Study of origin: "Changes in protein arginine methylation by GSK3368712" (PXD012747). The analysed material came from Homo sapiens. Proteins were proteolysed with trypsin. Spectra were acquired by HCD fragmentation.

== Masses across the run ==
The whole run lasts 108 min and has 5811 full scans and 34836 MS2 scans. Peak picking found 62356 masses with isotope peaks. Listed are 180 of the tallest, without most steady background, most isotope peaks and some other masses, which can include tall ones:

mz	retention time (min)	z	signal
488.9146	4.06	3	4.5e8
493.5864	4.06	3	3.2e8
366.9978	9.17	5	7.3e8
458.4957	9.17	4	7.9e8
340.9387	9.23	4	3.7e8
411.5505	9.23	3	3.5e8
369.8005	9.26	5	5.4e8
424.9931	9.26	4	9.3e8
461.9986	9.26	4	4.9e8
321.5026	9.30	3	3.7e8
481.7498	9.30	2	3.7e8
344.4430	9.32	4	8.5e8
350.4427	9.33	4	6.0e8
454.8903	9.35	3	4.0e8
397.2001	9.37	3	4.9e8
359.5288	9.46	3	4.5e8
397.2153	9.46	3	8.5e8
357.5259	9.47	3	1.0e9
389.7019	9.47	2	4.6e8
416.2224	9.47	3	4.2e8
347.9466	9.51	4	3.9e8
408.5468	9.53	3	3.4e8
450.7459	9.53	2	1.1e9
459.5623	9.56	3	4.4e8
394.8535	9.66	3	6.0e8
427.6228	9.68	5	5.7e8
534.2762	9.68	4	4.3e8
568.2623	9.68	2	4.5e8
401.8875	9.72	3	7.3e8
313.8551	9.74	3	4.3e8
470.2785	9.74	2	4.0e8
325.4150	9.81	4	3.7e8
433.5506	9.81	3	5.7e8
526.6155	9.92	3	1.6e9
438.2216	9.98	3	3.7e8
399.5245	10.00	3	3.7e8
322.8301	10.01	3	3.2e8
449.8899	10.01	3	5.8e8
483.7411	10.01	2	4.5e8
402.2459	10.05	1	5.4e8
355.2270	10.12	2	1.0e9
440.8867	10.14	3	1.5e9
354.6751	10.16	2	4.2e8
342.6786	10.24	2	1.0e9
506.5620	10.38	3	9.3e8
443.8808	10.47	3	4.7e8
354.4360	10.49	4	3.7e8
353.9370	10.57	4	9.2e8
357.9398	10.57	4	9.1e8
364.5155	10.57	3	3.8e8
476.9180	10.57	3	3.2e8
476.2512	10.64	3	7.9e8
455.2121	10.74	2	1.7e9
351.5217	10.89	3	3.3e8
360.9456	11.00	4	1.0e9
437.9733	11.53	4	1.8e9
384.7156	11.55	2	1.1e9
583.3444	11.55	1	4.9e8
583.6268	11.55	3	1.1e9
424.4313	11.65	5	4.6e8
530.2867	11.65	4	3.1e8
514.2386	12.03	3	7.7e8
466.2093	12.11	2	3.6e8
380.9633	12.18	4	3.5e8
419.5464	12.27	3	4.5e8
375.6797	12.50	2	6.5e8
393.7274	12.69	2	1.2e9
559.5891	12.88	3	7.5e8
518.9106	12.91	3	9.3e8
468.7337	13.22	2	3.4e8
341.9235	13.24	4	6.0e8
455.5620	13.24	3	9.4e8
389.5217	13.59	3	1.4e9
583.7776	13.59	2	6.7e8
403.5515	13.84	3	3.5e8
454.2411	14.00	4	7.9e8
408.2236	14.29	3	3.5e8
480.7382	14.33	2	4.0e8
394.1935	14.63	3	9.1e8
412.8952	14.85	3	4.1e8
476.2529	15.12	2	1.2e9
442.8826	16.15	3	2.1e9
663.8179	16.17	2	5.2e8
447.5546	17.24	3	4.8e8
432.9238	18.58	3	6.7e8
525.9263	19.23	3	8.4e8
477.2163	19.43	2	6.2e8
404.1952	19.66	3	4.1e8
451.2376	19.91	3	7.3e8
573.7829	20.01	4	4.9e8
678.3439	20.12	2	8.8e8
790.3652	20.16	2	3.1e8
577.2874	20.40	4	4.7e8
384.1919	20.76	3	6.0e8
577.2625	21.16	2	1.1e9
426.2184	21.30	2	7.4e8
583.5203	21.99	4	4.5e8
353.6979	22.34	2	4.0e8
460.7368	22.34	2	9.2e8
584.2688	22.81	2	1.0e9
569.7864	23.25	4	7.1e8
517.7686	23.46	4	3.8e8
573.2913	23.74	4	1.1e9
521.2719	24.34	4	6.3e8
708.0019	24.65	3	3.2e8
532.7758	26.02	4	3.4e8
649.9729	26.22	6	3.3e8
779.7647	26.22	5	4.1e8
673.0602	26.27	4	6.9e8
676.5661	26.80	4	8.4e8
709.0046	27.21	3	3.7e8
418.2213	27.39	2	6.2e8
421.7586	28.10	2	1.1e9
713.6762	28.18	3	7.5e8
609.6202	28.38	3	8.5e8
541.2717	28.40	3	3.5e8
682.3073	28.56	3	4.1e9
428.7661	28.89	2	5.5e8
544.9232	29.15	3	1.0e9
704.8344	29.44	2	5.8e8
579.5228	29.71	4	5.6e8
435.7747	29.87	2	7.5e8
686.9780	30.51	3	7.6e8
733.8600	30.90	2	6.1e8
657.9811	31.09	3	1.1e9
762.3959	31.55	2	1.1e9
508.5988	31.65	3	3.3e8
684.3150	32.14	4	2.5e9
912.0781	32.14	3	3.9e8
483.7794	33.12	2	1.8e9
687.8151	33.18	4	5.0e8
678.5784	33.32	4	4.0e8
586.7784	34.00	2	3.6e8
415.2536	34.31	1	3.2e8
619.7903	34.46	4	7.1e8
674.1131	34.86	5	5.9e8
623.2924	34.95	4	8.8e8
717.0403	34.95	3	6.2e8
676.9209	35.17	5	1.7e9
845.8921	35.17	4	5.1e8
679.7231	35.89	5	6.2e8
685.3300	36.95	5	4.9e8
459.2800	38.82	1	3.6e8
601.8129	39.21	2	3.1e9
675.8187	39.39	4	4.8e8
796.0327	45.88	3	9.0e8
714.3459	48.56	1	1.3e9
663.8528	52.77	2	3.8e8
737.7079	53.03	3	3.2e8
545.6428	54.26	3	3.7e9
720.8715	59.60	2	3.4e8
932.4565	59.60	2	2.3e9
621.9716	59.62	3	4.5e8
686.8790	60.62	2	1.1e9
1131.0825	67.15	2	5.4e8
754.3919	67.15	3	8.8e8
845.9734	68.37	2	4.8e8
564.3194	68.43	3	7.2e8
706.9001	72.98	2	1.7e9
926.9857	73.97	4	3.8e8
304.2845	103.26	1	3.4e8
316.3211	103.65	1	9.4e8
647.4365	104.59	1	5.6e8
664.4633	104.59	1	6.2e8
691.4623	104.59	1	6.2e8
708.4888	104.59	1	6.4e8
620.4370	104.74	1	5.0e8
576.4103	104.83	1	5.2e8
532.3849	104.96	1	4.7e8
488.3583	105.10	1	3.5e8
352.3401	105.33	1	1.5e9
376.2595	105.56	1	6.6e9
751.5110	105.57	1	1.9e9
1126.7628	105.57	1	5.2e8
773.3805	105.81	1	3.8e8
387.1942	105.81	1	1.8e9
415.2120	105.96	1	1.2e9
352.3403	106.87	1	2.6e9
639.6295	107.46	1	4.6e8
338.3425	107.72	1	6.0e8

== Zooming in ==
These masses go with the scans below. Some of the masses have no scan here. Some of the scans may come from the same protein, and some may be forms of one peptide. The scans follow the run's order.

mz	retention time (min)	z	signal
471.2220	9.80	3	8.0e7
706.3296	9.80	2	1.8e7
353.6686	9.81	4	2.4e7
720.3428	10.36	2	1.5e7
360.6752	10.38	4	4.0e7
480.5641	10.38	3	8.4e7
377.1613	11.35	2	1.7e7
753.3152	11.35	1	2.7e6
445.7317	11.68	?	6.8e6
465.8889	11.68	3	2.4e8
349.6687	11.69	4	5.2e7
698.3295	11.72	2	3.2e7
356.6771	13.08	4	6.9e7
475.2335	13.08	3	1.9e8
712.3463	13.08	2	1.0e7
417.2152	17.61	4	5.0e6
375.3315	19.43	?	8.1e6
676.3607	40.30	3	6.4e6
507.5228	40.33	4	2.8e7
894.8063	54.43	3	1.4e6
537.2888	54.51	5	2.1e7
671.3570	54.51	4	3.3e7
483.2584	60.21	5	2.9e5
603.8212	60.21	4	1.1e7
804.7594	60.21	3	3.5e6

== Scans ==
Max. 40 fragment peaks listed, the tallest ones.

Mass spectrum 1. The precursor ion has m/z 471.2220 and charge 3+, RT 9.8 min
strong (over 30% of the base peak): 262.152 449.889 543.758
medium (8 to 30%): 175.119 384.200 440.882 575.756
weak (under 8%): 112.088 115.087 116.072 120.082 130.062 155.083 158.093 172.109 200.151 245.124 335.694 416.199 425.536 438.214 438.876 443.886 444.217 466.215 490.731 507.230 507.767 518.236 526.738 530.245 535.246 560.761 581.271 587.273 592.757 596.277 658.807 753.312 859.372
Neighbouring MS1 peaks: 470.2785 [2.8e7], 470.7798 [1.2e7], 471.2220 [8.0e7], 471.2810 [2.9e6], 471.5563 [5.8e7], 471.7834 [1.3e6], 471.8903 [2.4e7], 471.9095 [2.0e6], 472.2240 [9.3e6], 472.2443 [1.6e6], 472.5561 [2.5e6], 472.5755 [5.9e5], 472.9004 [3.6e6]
Proposed sequence: GR[Methyl]GM[Oxidation]GR[Methyl]GDGFDSR
Confidence in the match: fairly confident
Protein: SERPINE1 mRNA-binding protein 1 (SERBP1, Q8NC51)
What each peak is: 112.088 (imm(R-NH3)); 120.082 (imm(F)); 158.093 (y1-NH3); 175.119 (y1); 200.151 (a2); 245.124 (y2-NH3); 262.152 (y2); 416.199 (b8++); 449.889 (p-CH4SO+++); 490.731 (y9++); 518.236 (b10++); 560.761 (y11-CH4SO++); 575.756 (b11++); 581.271 (y5); 592.757 (y11++); 753.312 (y7)

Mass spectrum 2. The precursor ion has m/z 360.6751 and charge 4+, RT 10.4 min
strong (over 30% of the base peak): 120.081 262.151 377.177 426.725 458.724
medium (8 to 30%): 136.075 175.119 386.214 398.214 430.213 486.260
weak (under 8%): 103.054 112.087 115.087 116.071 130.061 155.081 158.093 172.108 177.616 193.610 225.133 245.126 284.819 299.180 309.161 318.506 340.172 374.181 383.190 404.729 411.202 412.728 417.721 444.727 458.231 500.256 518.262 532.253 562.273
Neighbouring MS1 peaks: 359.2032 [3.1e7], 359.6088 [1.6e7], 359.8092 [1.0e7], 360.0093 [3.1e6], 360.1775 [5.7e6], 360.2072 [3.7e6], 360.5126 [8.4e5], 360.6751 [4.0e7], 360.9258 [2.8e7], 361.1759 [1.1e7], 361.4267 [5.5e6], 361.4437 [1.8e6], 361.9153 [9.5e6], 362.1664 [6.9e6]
Compared with scan 1, this peptide measures about 28.03 Da heavier. Shared peaks include scan 1's y1 and y2. Moved by the same mass, divided by the ion's charge: that scan's b8++ to 430.213, b10++ to 532.253.
Proposed sequence: GR[Dimethyl]GM[Oxidation]GR[Dimethyl]GDGFDSR
Confidence in the match: fairly confident
Protein: SERPINE1 mRNA-binding protein 1 (SERBP1, Q8NC51)
What each peak is: 112.087 (imm(R-NH3)); 120.081 (imm(F)); 158.093 (y1-NH3); 175.119 (y1); 225.133 (b2-NH3); 245.126 (y2-NH3); 262.151 (y2); 299.180 (b3); 377.177 (y3); 430.213 (b8++); 458.724 (b9++); 532.253 (b10++)

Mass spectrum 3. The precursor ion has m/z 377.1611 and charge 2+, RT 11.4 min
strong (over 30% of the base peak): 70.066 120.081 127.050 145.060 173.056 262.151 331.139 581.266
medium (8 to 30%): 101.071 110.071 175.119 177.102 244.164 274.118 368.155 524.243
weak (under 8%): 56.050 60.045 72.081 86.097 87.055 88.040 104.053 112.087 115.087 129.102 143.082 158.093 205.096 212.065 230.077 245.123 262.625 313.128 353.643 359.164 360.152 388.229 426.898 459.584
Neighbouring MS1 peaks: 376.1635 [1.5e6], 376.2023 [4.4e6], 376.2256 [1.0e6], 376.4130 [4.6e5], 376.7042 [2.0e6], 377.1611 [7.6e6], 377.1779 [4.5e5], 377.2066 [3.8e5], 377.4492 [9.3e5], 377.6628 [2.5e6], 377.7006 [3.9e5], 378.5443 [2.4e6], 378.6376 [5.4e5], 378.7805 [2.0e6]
Relative to scan 1, the neutral mass is about 658.34 Da lighter. Recurring here: scan 1's y1, y2 and y5.
Proposed sequence: GDGFDSR
Confidence in the match: fairly confident
Protein: SERPINE1 mRNA-binding protein 1 (SERBP1, Q8NC51)
What each peak is: 60.045 (imm(S)); 88.040 (imm(D)); 112.087 (imm(R-NH3)); 120.081 (imm(F)); 145.060 (a2); 158.093 (y1-NH3); 173.056 (b2); 175.119 (y1); 177.102 (internal GF-CO); 205.096 (internal GF); 212.065 (b3-H2O); 230.077 (b3); 245.123 (y2-NH3); 262.151 (y2); 262.625 (y4++); 359.164 (y3-H2O); 360.152 (y3-NH3); 368.155 (p-H2O++); 524.243 (y4); 581.266 (y5)

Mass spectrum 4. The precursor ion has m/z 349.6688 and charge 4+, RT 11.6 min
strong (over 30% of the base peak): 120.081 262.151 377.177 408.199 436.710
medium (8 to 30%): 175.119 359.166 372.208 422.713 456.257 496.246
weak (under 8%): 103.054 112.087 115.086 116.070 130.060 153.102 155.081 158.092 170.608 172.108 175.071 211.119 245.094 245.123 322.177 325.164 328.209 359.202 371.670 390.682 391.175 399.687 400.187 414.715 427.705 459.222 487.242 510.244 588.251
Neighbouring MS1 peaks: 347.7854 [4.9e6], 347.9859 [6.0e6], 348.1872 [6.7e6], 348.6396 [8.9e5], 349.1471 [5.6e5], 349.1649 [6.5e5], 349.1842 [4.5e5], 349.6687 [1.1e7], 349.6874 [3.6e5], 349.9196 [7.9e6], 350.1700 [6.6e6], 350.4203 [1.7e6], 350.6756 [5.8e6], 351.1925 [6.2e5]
Compared with scan 1, this peptide measures about 16.00 Da lighter. The peaks in common include that scan's y1 and y2. Shifted by that mass, divided by the ion's charge: that scan's b8++ to 408.199, b10++ to 510.244.
Proposed sequence: GR[Methyl]GMGR[Methyl]GDGFDSR
Confidence in the match: fairly confident
Protein: SERPINE1 mRNA-binding protein 1 (SERBP1, Q8NC51)
What each peak is: 112.087 (imm(R-NH3)); 120.081 (imm(F)); 158.092 (y1-NH3); 175.119 (y1); 211.119 (b2-NH3); 245.123 (y2-NH3); 262.151 (y2); 322.177 (b6++); 359.166 (y3-H2O); 377.177 (y3); 399.687 (b8-NH3++); 408.199 (b8++); 427.705 (b9-H2O++); 436.710 (b9++); 510.244 (b10++)

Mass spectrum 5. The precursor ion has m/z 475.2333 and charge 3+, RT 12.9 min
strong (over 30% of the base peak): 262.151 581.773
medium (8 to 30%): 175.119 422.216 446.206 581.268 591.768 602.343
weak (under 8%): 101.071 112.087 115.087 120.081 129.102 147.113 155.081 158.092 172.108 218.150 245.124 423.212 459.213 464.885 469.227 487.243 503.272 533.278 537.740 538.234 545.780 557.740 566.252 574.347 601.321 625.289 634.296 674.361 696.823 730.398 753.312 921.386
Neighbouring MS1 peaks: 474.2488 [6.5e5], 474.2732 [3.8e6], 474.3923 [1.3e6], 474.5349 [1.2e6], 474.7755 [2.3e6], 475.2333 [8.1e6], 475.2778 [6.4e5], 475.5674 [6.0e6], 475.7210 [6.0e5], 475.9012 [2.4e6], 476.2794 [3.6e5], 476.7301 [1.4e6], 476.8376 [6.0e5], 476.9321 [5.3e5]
Compared with scan 2, the neutral mass is about 15.99 Da lighter. Recurring here: that scan's y1 and y2. Moved by the same mass, divided by the ion's charge: that scan's b8++ to 422.216.
Proposed sequence: GR[Dimethyl]GMGR[Dimethyl]GDGFDSR
Confidence in the match: fairly confident
Protein: SERPINE1 mRNA-binding protein 1 (SERBP1, Q8NC51)
What each peak is: 112.087 (imm(R-NH3)); 120.081 (imm(F)); 158.092 (y1-NH3); 175.119 (y1); 245.124 (y2-NH3); 262.151 (y2); 422.216 (b8++); 469.227 (y8++); 487.243 (b5); 581.268 (y5); 581.773 (b11++); 591.768 (y11++); 625.289 (b12++); 753.312 (y7)

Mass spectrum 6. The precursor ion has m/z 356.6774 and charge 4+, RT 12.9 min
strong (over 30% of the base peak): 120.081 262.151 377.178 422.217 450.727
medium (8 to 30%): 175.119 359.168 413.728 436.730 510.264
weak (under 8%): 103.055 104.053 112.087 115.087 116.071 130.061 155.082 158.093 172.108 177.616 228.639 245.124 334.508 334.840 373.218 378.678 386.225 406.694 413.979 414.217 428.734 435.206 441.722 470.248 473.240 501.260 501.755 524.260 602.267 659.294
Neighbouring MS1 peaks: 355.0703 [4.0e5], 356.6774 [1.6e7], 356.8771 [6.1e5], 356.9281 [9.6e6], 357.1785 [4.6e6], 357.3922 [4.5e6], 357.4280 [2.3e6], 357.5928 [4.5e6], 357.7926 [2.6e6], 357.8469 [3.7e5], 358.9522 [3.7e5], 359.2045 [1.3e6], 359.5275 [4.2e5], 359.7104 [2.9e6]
Proposed sequence: GR[Dimethyl]GMGR[Dimethyl]GDGFDSR
Confidence in the match: doubtful
Protein: SERPINE1 mRNA-binding protein 1 (SERBP1, Q8NC51), if the peptide is right
What each peak is: 104.053 (imm(M)); 112.087 (imm(R-NH3)); 120.081 (imm(F)); 158.093 (y1-NH3); 175.119 (y1); 245.124 (y2-NH3); 262.151 (y2); 359.168 (y3-H2O); 377.178 (y3); 422.217 (b8++); 441.722 (b9-H2O++); 450.727 (b9++); 524.260 (b10++)

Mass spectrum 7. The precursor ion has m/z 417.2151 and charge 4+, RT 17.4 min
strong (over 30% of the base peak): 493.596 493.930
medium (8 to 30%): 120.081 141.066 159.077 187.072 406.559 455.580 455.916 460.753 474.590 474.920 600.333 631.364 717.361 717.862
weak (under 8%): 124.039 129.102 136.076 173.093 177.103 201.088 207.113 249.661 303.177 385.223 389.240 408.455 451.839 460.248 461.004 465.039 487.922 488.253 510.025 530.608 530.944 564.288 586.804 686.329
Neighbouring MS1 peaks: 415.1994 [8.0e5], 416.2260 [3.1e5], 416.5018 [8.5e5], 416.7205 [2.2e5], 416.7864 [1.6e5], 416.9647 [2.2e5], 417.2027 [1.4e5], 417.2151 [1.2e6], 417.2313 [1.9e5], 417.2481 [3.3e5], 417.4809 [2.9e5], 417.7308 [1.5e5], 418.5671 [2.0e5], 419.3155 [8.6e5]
Proposed sequence: no peptide assigned

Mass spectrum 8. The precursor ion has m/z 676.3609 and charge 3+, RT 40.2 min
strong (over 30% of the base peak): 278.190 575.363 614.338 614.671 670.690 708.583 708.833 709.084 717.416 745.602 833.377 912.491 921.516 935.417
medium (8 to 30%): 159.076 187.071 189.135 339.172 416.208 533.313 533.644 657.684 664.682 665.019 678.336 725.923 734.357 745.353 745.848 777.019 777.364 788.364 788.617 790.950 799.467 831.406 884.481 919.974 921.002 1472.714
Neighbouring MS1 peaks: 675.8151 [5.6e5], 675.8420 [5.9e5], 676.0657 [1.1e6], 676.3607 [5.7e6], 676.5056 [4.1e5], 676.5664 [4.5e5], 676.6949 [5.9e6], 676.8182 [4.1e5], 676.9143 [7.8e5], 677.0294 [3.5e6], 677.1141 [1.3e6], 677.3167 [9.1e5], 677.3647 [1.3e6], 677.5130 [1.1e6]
Proposed sequence: GEGGEFSVDRPIIDRPIR[Methyl]
Confidence in the match: fairly confident
Protein: SERPINE1 mRNA-binding protein 1 (SERBP1, Q8NC51)
What each peak is: 159.076 (a2); 187.071 (b2); 189.135 (y1); 278.190 (y4++); 575.363 (y9++); 614.338 (y16+++); 614.671 (y16+++ isotope); 670.690 (p-NH3+++); 717.416 (y12-NH3++); 725.923 (y12++); 790.950 (y13-NH3++); 799.467 (y13++); 912.491 (y16-NH3++); 919.974 (b17++); 921.002 (y16++); 1472.714 (b14)

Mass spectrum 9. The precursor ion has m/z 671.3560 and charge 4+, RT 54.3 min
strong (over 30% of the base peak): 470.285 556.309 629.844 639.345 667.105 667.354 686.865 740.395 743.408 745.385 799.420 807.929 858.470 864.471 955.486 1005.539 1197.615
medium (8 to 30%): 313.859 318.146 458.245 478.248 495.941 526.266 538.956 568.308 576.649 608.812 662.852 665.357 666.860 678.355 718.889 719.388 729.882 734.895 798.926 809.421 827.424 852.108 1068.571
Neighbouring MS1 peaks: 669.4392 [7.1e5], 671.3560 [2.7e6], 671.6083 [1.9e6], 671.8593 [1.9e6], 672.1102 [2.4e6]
Proposed sequence: KPANDITSQLEINFGDLGRPGR[Methyl]GGR
Confidence in the match: tentative
Lower-ranked matches: KPANDITSQLEINFGDLGR[Methyl]PGRGGR, tentative
Same sequence; the site is what is uncertain.
Protein: SERPINE1 mRNA-binding protein 1 (SERBP1, Q8NC51)
What each peak is, taking the likeliest candidate: 313.859 (y9+++); 458.245 (y13+++); 470.285 (y9++); 478.248 (b9++); 495.941 (y14+++); 526.266 (b5); 538.956 (y15+++); 556.309 (y11++); 576.649 (y16+++); 629.844 (y12++); 639.345 (b6); 666.860 (p-H2O++++); 667.105 (p-NH3++++); 667.354 (p-NH3++++ isotope); 678.355 (y13-NH3++); 686.865 (y13++); 734.895 (y14-NH3++); 740.395 (b7); 743.408 (y14++); 798.926 (y15-H2O++); 799.420 (y15-NH3++); 807.929 (y15++); 809.421 (b8-H2O); 827.424 (b8); 852.108 (y24+++); 864.471 (y16++); 955.486 (b9); 1068.571 (b10); 1197.615 (b11)

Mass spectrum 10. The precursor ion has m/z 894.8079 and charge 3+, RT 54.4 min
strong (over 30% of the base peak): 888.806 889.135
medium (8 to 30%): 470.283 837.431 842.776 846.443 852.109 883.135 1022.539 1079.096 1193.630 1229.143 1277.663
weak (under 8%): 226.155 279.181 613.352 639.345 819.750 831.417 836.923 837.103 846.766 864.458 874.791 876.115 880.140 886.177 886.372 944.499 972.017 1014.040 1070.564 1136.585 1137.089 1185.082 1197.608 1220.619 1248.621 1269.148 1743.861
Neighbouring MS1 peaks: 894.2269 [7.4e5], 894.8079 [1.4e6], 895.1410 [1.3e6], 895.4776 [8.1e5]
Proposed sequence: KPANDITSQLEINFGDLGRPGR[Methyl]GGR
Confidence in the match: leaning
Lower-ranked matches: KPANDITSQLEINFGDLGRPGRGGR[Methyl], doubtful; KPANDITSQLEINFGDLGR[Methyl]PGRGGR, doubtful
Same sequence; the site is what is uncertain.
Protein: SERPINE1 mRNA-binding protein 1 (SERBP1, Q8NC51)
What each peak is, taking the likeliest candidate: 226.155 (b2); 279.181 (b3-H2O); 470.283 (y9++); 613.352 (y6); 639.345 (b6); 852.109 (y24+++); 864.458 (y16++); 888.806 (p-H2O+++); 889.135 (p-NH3+++); 972.017 (y18++); 1014.040 (y19-NH3++); 1022.539 (y19++); 1070.564 (y20-NH3++); 1079.096 (y20++); 1136.585 (y21++); 1137.089 (y21++ isotope); 1185.082 (y22-NH3++); 1193.630 (y22++); 1197.608 (b11); 1220.619 (y23-NH3++); 1229.143 (y23++); 1269.148 (y24-NH3++); 1277.663 (y24++); 1743.861 (b16)

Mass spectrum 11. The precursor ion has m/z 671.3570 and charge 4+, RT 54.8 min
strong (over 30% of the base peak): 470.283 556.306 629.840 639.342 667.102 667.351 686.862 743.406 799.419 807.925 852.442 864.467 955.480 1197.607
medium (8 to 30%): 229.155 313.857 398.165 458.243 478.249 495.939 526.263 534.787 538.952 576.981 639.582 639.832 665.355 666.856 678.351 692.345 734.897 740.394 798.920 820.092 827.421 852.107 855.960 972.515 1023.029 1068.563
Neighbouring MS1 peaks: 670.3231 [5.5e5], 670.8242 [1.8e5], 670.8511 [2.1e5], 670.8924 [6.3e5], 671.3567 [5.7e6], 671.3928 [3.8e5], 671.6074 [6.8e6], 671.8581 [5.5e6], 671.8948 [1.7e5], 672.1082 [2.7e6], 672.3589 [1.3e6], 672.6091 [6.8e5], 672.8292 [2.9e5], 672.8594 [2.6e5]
Proposed sequence: KPANDITSQLEINFGDLGR[Methyl]PGRGGR
Confidence in the match: tentative
Lower-ranked matches: KPANDITSQLEINFGDLGRPGR[Methyl]GGR, tentative
Same sequence; the site is what is uncertain.
Protein: SERPINE1 mRNA-binding protein 1 (SERBP1, Q8NC51)
What each peak is, taking the likeliest candidate: 313.857 (y9+++); 398.165 (internal PAND); 458.243 (y13+++); 470.283 (y9++); 478.249 (b9++); 495.939 (y14+++); 526.263 (b5); 534.787 (b10++); 538.952 (y15+++); 556.306 (y11++); 629.840 (y12++); 639.342 (b6); 666.856 (p-H2O++++); 667.102 (p-NH3++++); 667.351 (p-NH3++++ isotope); 678.351 (y13-NH3++); 686.862 (y13++); 734.897 (y14-NH3++); 740.394 (b7); 743.406 (y14++); 798.920 (y15-H2O++); 799.419 (y15-NH3++); 807.925 (y15++); 827.421 (b8); 852.107 (y24+++); 852.442 (y24+++ isotope); 855.960 (y16-NH3++); 864.467 (y16++); 955.480 (b9); 1068.563 (b10); 1197.607 (b11)

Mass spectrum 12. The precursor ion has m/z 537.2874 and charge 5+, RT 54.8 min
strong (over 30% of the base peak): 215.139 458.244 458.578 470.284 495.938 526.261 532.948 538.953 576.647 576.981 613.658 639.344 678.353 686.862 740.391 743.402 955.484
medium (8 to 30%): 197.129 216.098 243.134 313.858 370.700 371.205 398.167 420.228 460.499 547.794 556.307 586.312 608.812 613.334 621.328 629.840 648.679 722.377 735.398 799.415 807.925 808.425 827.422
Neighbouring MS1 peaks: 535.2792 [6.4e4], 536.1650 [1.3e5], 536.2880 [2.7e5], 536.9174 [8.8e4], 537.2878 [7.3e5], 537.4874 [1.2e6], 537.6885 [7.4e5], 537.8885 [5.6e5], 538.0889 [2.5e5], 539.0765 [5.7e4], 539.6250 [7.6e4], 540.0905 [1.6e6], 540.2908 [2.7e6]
Proposed sequence: KPANDITSQLEINFGDLGR[Methyl]PGRGGR
Confidence in the match: tentative
Lower-ranked matches: KPANDITSQLEINFGDLGRPGR[Methyl]GGR, tentative
Same sequence; the site is what is uncertain.
Protein: SERPINE1 mRNA-binding protein 1 (SERBP1, Q8NC51)
What each peak is, taking the likeliest candidate: 197.129 (internal IT-H2O); 215.139 (internal IT); 216.098 (internal SQ); 243.134 (y5-NH3++); 313.858 (y9+++); 370.700 (b7++); 371.205 (y11+++); 398.167 (internal PAND); 420.228 (y12+++); 458.244 (y13+++); 458.578 (y13+++ isotope); 470.284 (y9++); 495.938 (y14+++); 526.261 (b5); 538.953 (y15+++); 547.794 (y11-NH3++); 556.307 (y11++); 576.647 (y16+++); 576.981 (y16+++ isotope); 629.840 (y12++); 639.344 (b6); 678.353 (y13-NH3++); 686.862 (y13++); 722.377 (b7-H2O); 740.391 (b7); 743.402 (y14++); 799.415 (y15-NH3++); 807.925 (y15++); 808.425 (y15++ isotope); 827.422 (b8); 955.484 (b9)

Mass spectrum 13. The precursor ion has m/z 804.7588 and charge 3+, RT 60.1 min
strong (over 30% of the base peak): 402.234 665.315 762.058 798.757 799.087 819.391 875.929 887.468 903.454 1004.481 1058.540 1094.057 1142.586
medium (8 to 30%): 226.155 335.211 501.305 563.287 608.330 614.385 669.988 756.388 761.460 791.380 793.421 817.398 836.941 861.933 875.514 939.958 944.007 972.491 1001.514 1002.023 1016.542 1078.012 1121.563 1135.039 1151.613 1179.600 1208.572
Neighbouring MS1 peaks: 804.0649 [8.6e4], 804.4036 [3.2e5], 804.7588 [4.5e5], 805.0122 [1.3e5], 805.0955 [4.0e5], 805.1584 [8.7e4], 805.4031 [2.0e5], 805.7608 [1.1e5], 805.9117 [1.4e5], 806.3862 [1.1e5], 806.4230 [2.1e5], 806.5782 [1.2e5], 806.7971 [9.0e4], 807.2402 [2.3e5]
Proposed sequence: KPANDITSQLEINFGDLGR[Methyl]PGR
Confidence in the match: leaning
Lower-ranked matches: KPANDITSQLEINFGDLGRPGR[Methyl], doubtful
Same sequence; the site is what is uncertain.
Protein: SERPINE1 mRNA-binding protein 1 (SERBP1, Q8NC51)
What each peak is, taking the likeliest candidate: 226.155 (b2); 335.211 (y6++); 608.330 (y11++); 762.058 (y21+++); 793.421 (y14++); 798.757 (p-H2O+++); 799.087 (p-NH3+++); 836.941 (y15++); 887.468 (y16++); 944.007 (y17++); 1001.514 (y18++); 1002.023 (y18++ isotope); 1058.540 (y19++); 1094.057 (y20++); 1142.586 (y21++); 1179.600 (b11-H2O)

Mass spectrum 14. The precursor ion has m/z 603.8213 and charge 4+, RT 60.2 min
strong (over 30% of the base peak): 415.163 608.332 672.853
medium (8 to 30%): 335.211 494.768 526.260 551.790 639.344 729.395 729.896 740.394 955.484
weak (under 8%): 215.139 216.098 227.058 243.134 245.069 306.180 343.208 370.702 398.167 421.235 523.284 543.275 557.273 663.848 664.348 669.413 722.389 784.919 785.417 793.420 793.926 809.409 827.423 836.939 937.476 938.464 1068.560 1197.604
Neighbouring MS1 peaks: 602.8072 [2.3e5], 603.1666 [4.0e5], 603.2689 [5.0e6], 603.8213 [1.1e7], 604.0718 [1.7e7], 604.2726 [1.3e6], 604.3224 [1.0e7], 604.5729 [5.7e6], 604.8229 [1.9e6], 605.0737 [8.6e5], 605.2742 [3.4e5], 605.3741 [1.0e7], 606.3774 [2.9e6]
Proposed sequence: KPANDITSQLEINFGDLGRPGR[Methyl]
Confidence in the match: leaning
Lower-ranked matches: KPANDITSQLEINFGDLGR[Methyl]PGR, doubtful
Same sequence; the site is what is uncertain.
Protein: SERPINE1 mRNA-binding protein 1 (SERBP1, Q8NC51)
What each peak is, taking the likeliest candidate: 215.139 (internal IT); 216.098 (internal SQ); 243.134 (internal LE); 335.211 (y6++); 343.208 (y3); 370.702 (b7++); 398.167 (internal PAND); 421.235 (y8++); 494.768 (y9++); 526.260 (b5); 543.275 (y10-NH3++); 551.790 (y10++); 608.332 (y11++); 639.344 (b6); 663.848 (y12-H2O++); 664.348 (y12-H2O++ isotope); 669.413 (y6); 672.853 (y12++); 722.389 (b7-H2O); 729.395 (y13++); 729.896 (y13++ isotope); 740.394 (b7); 793.420 (y14++); 793.926 (y14++ isotope); 809.409 (b8-H2O); 827.423 (b8); 836.939 (y15++); 937.476 (b9-H2O); 938.464 (b9-NH3); 955.484 (b9); 1068.560 (b10); 1197.604 (b11)

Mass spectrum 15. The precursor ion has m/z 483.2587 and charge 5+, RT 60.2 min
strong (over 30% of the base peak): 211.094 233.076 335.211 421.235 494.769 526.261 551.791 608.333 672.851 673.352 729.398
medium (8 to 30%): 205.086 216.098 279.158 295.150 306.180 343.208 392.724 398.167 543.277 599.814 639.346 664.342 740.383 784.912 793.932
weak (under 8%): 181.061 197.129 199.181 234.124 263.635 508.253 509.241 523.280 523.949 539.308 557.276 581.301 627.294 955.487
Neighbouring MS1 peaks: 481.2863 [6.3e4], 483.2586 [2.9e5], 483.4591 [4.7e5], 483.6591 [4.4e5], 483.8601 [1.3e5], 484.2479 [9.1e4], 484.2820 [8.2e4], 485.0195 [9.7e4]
Proposed sequence: KPANDITSQLEINFGDLGRPGR[Methyl]
Confidence in the match: leaning
Lower-ranked matches: KPANDITSQLEINFGDLGR[Methyl]PGR, doubtful
Same sequence; the site is what is uncertain.
Protein: SERPINE1 mRNA-binding protein 1 (SERBP1, Q8NC51)
What each peak is, taking the likeliest candidate: 216.098 (internal SQ); 263.635 (b5++); 335.211 (y6++); 343.208 (y3); 392.724 (y7++); 398.167 (internal PAND); 421.235 (y8++); 494.769 (y9++); 508.253 (b5-H2O); 526.261 (b5); 539.308 (y5-NH3); 543.277 (y10-NH3++); 551.791 (y10++); 599.814 (y11-NH3++); 608.333 (y11++); 639.346 (b6); 664.342 (y12-NH3++); 672.851 (y12++); 673.352 (y12++ isotope); 729.398 (y13++); 784.912 (y14-NH3++); 955.487 (b9)

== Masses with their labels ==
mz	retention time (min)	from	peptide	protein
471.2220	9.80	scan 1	GR[Methyl]GM[Oxidation]GR[Methyl]GDGFDSR	SERBP1
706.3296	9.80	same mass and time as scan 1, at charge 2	GR[Methyl]GM[Oxidation]GR[Methyl]GDGFDSR	SERBP1
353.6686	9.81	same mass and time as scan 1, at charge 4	GR[Methyl]GM[Oxidation]GR[Methyl]GDGFDSR	SERBP1
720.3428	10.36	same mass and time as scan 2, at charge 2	GR[Dimethyl]GM[Oxidation]GR[Dimethyl]GDGFDSR	SERBP1
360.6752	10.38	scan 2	GR[Dimethyl]GM[Oxidation]GR[Dimethyl]GDGFDSR	SERBP1
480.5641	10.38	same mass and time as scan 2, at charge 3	GR[Dimethyl]GM[Oxidation]GR[Dimethyl]GDGFDSR	SERBP1
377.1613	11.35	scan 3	GDGFDSR	SERBP1
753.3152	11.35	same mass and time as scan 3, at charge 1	GDGFDSR	SERBP1
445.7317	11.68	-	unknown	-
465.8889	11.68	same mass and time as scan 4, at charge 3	GR[Methyl]GMGR[Methyl]GDGFDSR	SERBP1
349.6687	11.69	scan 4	GR[Methyl]GMGR[Methyl]GDGFDSR	SERBP1
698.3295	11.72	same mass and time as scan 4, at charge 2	GR[Methyl]GMGR[Methyl]GDGFDSR	SERBP1
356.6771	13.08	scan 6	GR[Dimethyl]GMGR[Dimethyl]GDGFDSR (only a guess)	SERBP1, if the peptide is right
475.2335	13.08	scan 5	GR[Dimethyl]GMGR[Dimethyl]GDGFDSR	SERBP1
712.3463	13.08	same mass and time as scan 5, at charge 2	GR[Dimethyl]GMGR[Dimethyl]GDGFDSR	SERBP1
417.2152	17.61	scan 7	unknown	-
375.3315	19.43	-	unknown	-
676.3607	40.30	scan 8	GEGGEFSVDRPIIDRPIR[Methyl]	SERBP1
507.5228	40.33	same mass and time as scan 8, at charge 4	GEGGEFSVDRPIIDRPIR[Methyl]	SERBP1
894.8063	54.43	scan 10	KPANDITSQLEINFGDLGRPGR[Methyl]GGR (site uncertain)	SERBP1
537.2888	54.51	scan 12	KPANDITSQLEINFGDLGR[Methyl]PGRGGR (site uncertain)	SERBP1
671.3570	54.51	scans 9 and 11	KPANDITSQLEINFGDLGRPGR[Methyl]GGR (site uncertain)	SERBP1
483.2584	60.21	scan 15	KPANDITSQLEINFGDLGRPGR[Methyl] (site uncertain)	SERBP1
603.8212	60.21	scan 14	KPANDITSQLEINFGDLGRPGR[Methyl] (site uncertain)	SERBP1
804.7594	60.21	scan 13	KPANDITSQLEINFGDLGR[Methyl]PGR (site uncertain)	SERBP1

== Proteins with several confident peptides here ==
- Scans 1, 2, 3, 4, 5, 8, 9, 10, 11, 12, 13, 14 and 15: 5 peptides of SERPINE1 mRNA-binding protein 1 (SERBP1, Q8NC51). These scans cover residues 146-163, 176-188 and 346-370 of its 408 residues. Scan 6 may belong here too.